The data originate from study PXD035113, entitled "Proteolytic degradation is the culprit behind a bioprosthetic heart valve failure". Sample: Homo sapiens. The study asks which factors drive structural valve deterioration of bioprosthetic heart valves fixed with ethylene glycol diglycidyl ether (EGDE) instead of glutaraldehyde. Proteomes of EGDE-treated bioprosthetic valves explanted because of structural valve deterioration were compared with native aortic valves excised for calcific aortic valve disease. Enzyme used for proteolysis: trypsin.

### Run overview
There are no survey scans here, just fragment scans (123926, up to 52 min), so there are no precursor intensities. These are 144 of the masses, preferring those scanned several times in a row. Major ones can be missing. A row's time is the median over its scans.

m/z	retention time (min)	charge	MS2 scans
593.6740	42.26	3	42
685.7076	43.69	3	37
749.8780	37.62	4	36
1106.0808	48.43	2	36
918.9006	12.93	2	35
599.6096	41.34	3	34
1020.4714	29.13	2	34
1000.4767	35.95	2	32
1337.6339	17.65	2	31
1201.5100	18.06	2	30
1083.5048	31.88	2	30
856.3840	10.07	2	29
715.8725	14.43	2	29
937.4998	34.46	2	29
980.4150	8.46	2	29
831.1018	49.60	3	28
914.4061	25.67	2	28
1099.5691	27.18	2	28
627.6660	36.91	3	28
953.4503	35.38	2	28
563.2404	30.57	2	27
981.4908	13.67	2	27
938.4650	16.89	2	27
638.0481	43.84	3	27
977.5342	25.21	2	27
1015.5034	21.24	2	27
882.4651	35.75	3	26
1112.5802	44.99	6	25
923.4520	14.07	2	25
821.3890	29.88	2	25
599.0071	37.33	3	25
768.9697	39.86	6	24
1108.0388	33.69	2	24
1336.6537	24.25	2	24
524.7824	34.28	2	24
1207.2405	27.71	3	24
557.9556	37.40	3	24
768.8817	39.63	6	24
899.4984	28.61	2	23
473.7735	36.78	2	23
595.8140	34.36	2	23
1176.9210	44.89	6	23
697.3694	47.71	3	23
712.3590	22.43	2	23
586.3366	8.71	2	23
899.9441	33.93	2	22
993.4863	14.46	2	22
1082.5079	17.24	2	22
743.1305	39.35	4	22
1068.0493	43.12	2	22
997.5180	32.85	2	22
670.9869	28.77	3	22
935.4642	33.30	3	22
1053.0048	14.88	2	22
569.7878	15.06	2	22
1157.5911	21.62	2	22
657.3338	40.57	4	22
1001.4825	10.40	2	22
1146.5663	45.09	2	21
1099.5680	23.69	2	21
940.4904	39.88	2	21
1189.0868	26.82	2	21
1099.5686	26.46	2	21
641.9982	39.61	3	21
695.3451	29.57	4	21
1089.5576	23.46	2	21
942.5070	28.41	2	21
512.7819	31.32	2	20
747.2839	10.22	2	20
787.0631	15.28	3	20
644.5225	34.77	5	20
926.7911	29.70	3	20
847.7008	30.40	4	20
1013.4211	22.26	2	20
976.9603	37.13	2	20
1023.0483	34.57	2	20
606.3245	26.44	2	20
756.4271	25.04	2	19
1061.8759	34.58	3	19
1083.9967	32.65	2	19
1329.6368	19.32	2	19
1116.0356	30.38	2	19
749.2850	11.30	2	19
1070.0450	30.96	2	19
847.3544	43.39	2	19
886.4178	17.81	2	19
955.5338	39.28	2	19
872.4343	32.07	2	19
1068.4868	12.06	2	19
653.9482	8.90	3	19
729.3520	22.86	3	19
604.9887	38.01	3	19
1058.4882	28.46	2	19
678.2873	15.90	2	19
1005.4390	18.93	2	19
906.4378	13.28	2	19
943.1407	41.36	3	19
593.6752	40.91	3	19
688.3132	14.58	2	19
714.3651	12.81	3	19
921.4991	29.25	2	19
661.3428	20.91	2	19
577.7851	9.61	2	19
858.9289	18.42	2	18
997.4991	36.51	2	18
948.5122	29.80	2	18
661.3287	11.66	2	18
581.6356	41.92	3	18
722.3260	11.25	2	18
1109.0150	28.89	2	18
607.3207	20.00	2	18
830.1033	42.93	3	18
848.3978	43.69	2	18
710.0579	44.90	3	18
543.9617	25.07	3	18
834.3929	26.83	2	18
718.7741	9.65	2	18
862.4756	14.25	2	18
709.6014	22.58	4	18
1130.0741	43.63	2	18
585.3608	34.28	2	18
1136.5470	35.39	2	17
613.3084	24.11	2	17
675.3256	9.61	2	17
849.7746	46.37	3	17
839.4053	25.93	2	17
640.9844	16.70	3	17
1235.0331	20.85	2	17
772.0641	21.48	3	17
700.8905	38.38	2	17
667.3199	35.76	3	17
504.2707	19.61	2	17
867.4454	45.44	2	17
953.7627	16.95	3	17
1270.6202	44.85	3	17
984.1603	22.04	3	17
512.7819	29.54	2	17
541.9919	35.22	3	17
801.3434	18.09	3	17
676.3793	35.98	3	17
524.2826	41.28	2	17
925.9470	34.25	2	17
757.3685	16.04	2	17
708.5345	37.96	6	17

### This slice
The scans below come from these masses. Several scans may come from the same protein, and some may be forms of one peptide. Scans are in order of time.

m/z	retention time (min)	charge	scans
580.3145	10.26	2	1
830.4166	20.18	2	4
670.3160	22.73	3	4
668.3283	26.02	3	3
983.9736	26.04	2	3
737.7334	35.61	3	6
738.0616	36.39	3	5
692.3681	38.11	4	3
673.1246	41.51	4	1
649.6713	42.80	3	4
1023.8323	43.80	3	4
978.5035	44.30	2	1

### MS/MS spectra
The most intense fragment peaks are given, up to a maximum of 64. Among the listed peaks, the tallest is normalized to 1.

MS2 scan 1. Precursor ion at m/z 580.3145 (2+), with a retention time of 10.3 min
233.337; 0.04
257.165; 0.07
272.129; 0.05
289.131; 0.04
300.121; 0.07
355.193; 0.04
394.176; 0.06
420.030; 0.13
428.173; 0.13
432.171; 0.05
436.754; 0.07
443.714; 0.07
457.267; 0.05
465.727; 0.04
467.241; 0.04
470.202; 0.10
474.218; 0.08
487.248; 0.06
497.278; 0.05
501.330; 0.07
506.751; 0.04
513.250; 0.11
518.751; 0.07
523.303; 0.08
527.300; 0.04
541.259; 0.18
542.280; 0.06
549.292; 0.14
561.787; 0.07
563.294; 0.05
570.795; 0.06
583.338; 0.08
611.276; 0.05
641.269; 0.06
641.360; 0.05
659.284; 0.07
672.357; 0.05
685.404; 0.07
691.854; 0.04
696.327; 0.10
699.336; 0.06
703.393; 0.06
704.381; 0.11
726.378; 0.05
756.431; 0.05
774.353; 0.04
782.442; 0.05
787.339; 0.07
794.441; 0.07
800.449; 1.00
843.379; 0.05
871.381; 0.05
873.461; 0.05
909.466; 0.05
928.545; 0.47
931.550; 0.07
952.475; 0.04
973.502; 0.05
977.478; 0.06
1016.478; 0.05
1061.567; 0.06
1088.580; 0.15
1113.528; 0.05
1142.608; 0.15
Possible peptides:
* AC(cam)KPSDQILK (90%)
Source protein: Tumor necrosis factor receptor superfamily member 11B (TNFRSF11B, O00300)
Labelled peaks: 800.449 y7; 928.545 y8; 541.259 internal PSDQI; 1088.580 y9; 501.330 y4; 659.284 b6; 787.339 b7; 300.121 internal PSD; 641.269 b6-H2O; 703.393 y6; 394.176 b7++; 782.442 y7-H2O

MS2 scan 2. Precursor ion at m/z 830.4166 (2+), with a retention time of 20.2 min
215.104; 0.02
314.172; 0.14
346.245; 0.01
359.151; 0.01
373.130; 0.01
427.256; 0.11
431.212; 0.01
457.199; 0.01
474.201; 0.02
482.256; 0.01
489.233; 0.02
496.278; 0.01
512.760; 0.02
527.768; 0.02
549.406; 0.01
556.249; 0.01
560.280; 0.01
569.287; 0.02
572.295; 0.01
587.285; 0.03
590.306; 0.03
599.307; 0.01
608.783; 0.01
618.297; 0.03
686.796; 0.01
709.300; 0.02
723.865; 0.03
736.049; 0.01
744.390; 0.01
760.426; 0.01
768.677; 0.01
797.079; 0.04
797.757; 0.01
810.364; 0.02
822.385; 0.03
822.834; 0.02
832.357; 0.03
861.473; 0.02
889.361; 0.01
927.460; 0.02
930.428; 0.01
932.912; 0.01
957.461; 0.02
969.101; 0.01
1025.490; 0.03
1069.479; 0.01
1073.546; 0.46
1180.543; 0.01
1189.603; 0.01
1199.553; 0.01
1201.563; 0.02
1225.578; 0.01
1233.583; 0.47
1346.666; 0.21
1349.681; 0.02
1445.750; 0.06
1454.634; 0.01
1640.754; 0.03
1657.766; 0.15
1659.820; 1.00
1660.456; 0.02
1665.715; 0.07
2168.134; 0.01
Possible peptides:
* DVVIC(cam)PDASLEDAKK (99%)
Source protein: Parkinson disease protein 7 (PARK7, Q99497)
Labelled peaks: 1659.820 precursor; 1233.583 y11; 1073.546 y10; 1346.666 y12; 314.172 b3; 427.256 b4; 1445.750 y13; 587.285 b5; 590.306 y5; 215.104 b2; 861.473 y8; 1199.553 b11; 346.245 y3; 608.783 y11-NH3++; 572.295 y5-H2O

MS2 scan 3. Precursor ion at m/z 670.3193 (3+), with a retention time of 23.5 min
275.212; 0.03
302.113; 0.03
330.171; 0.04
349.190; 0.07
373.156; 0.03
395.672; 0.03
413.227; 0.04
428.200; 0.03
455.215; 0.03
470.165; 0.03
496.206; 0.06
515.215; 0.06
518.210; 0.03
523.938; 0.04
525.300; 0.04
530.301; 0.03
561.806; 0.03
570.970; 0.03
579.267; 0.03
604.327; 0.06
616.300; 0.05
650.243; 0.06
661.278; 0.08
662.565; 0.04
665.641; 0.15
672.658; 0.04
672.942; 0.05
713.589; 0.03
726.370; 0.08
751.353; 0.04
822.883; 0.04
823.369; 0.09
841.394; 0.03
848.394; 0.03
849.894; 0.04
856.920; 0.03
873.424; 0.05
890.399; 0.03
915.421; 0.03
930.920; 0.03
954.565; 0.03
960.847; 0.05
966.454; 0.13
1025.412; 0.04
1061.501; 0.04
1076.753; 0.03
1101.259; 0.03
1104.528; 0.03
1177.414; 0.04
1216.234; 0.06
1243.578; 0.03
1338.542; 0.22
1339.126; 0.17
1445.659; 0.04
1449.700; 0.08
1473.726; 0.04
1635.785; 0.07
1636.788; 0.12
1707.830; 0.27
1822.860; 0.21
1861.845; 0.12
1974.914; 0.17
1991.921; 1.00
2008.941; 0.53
Possible peptides:
* WDAWNELKGTSKEDAMK (90%)
Source protein: Acyl-CoA-binding protein (DBI, P07108)
Labelled peaks: 2008.941 precursor; 1707.830 y15; 1822.860 y16; 966.454 y9; 1636.788 y14; 349.190 y3; 604.327 y11++; 302.113 b2; 455.215 y8++

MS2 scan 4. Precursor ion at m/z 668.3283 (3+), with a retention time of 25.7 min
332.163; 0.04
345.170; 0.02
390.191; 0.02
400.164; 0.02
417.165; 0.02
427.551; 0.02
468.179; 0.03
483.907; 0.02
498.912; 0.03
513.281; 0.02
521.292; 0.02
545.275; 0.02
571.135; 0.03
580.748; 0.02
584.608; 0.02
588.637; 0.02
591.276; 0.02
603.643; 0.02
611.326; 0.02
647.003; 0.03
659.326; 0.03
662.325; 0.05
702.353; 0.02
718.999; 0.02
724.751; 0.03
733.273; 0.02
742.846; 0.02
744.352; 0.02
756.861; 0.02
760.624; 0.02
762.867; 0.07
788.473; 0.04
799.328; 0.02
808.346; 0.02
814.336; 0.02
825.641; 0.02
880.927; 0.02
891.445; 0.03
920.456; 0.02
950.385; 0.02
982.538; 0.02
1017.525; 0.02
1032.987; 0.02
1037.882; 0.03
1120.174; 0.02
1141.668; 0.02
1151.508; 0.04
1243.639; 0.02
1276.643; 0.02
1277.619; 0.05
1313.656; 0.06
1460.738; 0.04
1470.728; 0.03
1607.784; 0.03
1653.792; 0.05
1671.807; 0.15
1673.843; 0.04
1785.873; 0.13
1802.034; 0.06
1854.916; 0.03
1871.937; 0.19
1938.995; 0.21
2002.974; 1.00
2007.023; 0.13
Possible peptides:
* MSIFGHSM(ox)GGHGALIC(cam)ALK (90%)
Source protein: S-formylglutathione hydrolase (ESD, P10768)
Labelled peaks: 2002.974 precursor; 1871.937 y18; 1671.807 y16; 762.867 y15++; 1313.656 y13-NH3; 662.325 precursor-H2O+++; 1653.792 y16-H2O; 1151.508 b12-CH4SO; 332.163 b3; 1460.738 y15-CH4SO; 788.473 y7; 1854.916 y18-NH3; 982.538 y9; 1243.639 y12; 756.861 b15++

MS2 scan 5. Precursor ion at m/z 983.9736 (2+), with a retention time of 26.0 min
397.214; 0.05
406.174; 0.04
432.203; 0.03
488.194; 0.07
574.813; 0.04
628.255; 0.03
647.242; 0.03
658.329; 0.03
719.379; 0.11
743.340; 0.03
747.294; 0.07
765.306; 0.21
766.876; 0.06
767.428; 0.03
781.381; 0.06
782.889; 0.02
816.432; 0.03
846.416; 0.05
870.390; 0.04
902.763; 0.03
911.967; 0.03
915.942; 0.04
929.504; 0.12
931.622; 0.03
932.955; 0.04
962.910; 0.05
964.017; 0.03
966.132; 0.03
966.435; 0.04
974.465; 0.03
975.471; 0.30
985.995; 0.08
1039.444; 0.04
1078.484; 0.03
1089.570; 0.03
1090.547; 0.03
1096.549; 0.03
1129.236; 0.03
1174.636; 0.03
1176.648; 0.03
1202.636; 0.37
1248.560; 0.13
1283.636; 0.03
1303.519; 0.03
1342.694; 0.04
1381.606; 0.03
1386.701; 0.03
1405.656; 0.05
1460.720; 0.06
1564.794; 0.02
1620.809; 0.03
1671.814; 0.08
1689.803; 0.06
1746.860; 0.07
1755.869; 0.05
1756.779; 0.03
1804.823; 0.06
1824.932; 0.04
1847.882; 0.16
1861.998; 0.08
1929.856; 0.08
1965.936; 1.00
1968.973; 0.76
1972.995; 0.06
Possible peptides:
* YGQTIRPIC(cam)LPC(cam)TEGTT (99%)
Source protein: Complement factor B (CFB, P00751)
Labelled peaks: 1202.636 b10; 975.471 precursor-NH3++; 765.306 y7; 1847.882 b16; 1248.560 y11; 929.504 b8; 719.379 b6; 1671.814 b14-H2O; 747.294 y7-H2O; 1746.860 b15; 1689.803 b14; 915.942 b16-NH3++; 816.432 b7; 1174.636 a10; 1089.570 b9

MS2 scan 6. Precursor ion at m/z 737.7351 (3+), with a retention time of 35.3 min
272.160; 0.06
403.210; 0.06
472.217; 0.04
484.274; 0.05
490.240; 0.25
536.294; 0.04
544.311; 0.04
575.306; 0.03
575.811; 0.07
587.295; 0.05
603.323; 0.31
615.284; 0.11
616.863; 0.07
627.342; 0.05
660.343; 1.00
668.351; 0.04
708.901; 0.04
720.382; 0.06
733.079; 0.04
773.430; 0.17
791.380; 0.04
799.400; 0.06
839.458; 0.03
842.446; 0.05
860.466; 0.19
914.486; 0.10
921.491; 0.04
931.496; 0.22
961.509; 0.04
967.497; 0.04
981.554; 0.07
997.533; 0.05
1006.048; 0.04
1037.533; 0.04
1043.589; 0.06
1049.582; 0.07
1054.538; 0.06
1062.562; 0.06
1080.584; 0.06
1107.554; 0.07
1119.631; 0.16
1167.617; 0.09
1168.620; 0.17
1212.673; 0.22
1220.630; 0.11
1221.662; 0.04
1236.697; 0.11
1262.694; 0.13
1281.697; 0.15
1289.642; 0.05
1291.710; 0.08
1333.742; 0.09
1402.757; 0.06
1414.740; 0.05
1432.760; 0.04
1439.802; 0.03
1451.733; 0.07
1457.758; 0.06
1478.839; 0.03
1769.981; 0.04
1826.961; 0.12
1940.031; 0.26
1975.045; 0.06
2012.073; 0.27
Possible peptides:
* SLALGTFAHTPALASLGLSNNR (99%)
Source protein: Insulin-like growth factor-binding protein complex acid labile subunit (IGFALS, P35858)
Labelled peaks: 660.343 y6; 603.323 y5; 1940.031 y19; 490.240 y4; 931.496 y9; 1212.673 y12; 860.466 y8; 773.430 y7; 1262.694 b13-H2O; 1826.961 y18; 914.486 y9-NH3; 1167.617 b12; 1333.742 b14-H2O; 403.210 y3; 272.160 b3; 997.533 y20-NH3++; 842.446 y8-H2O; 1432.760 y14-H2O; 1006.048 y20++; 961.509 y19-H2O++; 575.306 b12-H2O++

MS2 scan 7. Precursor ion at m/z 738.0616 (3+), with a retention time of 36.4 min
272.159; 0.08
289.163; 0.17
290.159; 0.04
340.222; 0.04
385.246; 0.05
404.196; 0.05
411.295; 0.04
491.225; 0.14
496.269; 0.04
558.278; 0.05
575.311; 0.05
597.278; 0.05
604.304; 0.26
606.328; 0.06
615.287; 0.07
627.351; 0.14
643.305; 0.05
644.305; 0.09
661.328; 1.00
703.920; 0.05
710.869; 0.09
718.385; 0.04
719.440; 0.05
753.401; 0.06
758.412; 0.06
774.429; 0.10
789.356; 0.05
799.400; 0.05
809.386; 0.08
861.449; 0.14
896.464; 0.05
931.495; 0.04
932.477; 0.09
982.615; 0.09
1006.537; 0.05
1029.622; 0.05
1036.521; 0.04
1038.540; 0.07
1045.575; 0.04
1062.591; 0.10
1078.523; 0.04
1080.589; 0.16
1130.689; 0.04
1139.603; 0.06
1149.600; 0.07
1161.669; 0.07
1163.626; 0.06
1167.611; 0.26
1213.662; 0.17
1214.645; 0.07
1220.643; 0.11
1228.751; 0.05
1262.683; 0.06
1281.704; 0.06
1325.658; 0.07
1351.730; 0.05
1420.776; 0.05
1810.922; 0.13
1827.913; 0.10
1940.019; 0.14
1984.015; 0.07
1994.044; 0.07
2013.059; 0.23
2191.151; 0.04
Against scan 6, this peptide measures about 0.98 Da heavier. Recurring here: that scan's b3 and b12. Moved by the same mass: that scan's y3 to 404.196, y4 to 491.225, y5 to 604.304, y6 to 661.328, y8 to 861.449.
Possible peptides:
* SLALGTFAHTPALASLGLSN(deam)NR (95%)
Source protein: Insulin-like growth factor-binding protein complex acid labile subunit (IGFALS, P35858)
Labelled peaks: 661.328 y6; 604.304 y5; 1167.611 b12; 1213.662 y12; 289.163 y2; 861.449 y8; 491.225 y4; 1810.922 y18-NH3; 1827.913 y18; 932.477 y9; 644.305 y6-NH3; 710.869 b15-H2O++; 272.159 b3; 1994.044 y20-H2O; 1149.600 b12-H2O; 1262.683 b13-H2O; 753.401 y15-NH3++; 1351.730 b14; 385.246 b4; 1006.537 y20++; 1420.776 b15-H2O; 575.311 b12-H2O++; 404.196 y3; 643.305 y6-H2O; 1045.575 y10

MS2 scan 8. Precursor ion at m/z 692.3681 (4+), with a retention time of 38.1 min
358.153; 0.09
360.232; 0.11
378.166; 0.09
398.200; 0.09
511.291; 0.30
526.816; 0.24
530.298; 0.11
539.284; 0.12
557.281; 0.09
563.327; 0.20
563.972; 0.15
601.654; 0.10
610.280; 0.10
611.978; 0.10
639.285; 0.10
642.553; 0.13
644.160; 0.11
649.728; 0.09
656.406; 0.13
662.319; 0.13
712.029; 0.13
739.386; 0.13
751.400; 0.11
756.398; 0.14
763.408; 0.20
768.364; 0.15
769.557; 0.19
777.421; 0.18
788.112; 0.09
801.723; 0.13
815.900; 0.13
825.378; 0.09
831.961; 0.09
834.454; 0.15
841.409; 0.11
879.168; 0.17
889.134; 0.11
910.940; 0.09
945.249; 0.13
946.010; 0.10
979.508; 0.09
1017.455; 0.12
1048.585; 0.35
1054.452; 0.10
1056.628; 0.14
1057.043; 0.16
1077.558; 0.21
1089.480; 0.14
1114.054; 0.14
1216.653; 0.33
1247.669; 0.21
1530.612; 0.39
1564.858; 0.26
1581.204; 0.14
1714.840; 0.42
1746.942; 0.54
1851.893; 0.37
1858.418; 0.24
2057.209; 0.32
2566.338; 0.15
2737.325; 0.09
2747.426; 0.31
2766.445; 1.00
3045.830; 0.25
Possible peptides:
* KATAAVIFLHGLGDTGHGWAEAFAGIR (90%)
Source protein: Acyl-protein thioesterase 1 (LYPLA1, O75608)
Labelled peaks: 2766.445 precursor; 1746.942 b18; 1714.840 y17; 1851.893 y18; 526.816 b10++; 1077.558 y10; 763.408 y7; 563.327 y5; 834.454 y8; 563.972 b17+++; 539.284 y10++; 360.232 internal VIF

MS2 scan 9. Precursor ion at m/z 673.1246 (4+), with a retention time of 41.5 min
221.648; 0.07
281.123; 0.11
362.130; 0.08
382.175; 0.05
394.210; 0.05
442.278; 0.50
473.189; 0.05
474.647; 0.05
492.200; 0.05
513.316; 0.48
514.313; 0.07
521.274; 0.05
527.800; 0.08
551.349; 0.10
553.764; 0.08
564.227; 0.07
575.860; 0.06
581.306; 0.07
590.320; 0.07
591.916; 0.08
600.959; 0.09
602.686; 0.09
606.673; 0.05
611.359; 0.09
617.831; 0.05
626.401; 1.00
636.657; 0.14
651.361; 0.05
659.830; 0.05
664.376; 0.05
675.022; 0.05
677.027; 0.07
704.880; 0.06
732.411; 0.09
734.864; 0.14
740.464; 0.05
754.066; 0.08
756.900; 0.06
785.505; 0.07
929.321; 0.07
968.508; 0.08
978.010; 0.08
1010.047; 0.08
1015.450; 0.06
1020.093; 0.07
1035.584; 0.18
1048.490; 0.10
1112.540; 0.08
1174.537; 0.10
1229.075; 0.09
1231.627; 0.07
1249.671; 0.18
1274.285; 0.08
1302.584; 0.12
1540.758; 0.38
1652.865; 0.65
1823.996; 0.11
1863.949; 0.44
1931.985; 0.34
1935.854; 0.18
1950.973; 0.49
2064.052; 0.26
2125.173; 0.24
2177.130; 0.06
Possible peptides:
* AFWLDVSHNRLEALPNSLLAPLGR (90%)
Source protein: Insulin-like growth factor-binding protein complex acid labile subunit (IGFALS, P35858)
Labelled peaks: 626.401 y6; 1652.865 b14; 442.278 y4; 1950.973 b17; 513.316 y5; 1863.949 b16; 2064.052 b18; 1249.671 b23-NH3++; 734.864 b12++; 611.359 y12++; 1020.093 y19-H2O++; 575.860 y11++; 2177.130 b19

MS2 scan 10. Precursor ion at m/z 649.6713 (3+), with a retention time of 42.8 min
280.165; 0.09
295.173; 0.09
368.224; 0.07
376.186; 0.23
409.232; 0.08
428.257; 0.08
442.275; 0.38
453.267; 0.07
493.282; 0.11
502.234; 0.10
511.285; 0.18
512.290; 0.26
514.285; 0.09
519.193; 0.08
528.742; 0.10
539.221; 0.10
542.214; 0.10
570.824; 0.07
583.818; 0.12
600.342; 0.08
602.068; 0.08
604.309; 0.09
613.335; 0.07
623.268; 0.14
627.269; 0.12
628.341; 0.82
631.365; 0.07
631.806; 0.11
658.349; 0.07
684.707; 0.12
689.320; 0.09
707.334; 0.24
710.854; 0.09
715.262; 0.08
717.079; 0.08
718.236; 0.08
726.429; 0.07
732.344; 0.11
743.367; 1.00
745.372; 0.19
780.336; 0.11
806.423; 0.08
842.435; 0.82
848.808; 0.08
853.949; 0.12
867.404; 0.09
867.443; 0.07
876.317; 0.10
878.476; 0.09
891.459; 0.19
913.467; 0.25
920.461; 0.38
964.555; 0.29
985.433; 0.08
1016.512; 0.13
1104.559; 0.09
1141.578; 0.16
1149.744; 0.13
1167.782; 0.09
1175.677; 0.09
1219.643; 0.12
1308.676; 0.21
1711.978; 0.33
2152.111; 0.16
Possible peptides:
* VNPTVFFDIAVDGEPLGR with an M+1 precursor (90%)
Source protein: Peptidyl-prolyl cis-trans isomerase A (PPIA, P62937)
Labelled peaks: 743.367 y7; 842.435 y8; 628.341 y6; 442.275 y4; 920.461 b8; 512.290 b5 13C; 913.467 y9; 707.334 internal PTVFFD; 376.186 internal FDI; 511.285 b5; 1141.578 y11; 1016.512 b9-NH3; 493.282 b5-H2O; 1104.559 b10; 658.349 b6

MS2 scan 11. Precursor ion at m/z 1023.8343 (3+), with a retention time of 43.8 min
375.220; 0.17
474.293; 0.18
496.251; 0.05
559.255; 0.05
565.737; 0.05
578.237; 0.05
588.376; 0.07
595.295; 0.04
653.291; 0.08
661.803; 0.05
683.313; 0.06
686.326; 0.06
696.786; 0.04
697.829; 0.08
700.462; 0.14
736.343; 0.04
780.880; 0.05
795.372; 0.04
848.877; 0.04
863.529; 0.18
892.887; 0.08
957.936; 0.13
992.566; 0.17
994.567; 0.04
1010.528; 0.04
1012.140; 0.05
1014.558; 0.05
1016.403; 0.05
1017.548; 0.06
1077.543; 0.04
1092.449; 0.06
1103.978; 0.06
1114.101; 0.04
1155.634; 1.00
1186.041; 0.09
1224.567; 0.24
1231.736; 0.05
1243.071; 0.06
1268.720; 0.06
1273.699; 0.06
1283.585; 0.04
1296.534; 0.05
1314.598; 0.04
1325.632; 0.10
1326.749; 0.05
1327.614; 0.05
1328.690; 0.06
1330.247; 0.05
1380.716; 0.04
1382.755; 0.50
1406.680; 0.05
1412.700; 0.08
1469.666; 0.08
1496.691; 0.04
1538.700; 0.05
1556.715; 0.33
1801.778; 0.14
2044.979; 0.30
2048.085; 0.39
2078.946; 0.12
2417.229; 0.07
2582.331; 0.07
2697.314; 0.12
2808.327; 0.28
Possible peptides:
* FINDYGTHYITSGSMGGIYEYILVIDK (99%)
Source protein: Complement component C8 alpha chain (C8A, P07357)
Labelled peaks: 1155.634 y9; 1382.755 y12; 1556.715 b14; 2808.327 b25; 1224.567 b10; 474.293 y4; 863.529 y7; 992.566 y8; 375.220 y3; 1801.778 b17; 700.462 y6; 957.936 b18++; 1325.632 b11; 892.887 b17-NH3++; 1469.666 b13; 697.829 b12-H2O++; 653.291 b5; 2417.229 y22; 1103.978 b20++; 1268.720 y10; 1538.700 b14-H2O

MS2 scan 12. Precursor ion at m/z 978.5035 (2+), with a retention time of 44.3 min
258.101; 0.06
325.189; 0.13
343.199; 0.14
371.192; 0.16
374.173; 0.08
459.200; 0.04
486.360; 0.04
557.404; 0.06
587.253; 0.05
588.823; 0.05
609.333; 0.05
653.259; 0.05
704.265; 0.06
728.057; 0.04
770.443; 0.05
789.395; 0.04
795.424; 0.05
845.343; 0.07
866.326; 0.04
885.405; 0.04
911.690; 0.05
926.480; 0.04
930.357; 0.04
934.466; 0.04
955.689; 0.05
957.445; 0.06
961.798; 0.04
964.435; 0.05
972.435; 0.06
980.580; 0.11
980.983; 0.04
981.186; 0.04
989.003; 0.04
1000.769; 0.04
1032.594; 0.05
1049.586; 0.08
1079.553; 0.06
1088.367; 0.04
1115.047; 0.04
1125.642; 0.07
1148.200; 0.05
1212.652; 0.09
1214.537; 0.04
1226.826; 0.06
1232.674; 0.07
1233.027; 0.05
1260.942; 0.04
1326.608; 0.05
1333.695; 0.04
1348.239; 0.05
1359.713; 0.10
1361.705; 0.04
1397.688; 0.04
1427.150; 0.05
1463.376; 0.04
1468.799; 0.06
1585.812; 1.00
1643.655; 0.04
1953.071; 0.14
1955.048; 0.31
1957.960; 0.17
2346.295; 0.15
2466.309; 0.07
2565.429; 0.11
Possible peptides:
* EAGIPEFYDYDVALIKL (90%)
Source protein: Complement factor B (CFB, P00751)
Labelled peaks: 1585.812 y13; 371.192 b4; 343.199 a4; 1359.713 y11; 1212.652 y10; 374.173 internal PEF; 1049.586 y9; 557.404 y5; 486.360 y4

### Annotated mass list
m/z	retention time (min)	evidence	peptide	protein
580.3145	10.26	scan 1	AC(cam)KPSDQILK	TNFRSF11B
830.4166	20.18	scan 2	DVVIC(cam)PDASLEDAKK	PARK7
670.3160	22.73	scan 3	WDAWNELKGTSKEDAMK	DBI
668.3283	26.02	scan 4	MSIFGHSM(ox)GGHGALIC(cam)ALK	ESD
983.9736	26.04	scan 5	YGQTIRPIC(cam)LPC(cam)TEGTT	CFB
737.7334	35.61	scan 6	SLALGTFAHTPALASLGLSNNR	IGFALS
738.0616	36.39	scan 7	SLALGTFAHTPALASLGLSN(deam)NR	IGFALS
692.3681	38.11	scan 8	KATAAVIFLHGLGDTGHGWAEAFAGIR	LYPLA1
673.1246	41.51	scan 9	AFWLDVSHNRLEALPNSLLAPLGR	IGFALS
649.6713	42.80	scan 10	VNPTVFFDIAVDGEPLGR with an M+1 precursor	PPIA
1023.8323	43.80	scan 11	FINDYGTHYITSGSMGGIYEYILVIDK	C8A
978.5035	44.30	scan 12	EAGIPEFYDYDVALIKL	CFB

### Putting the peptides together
- Scans 5 and 12: 2 peptides of Complement factor B (CFB, P00751). These scans cover residues 566-582 and 588-604 of its 764 residues.
- Scans 6, 7 and 9: 2 peptides of Insulin-like growth factor-binding protein complex acid labile subunit (IGFALS, P35858). These scans cover residues 136-157 and 484-507 of its 605 residues.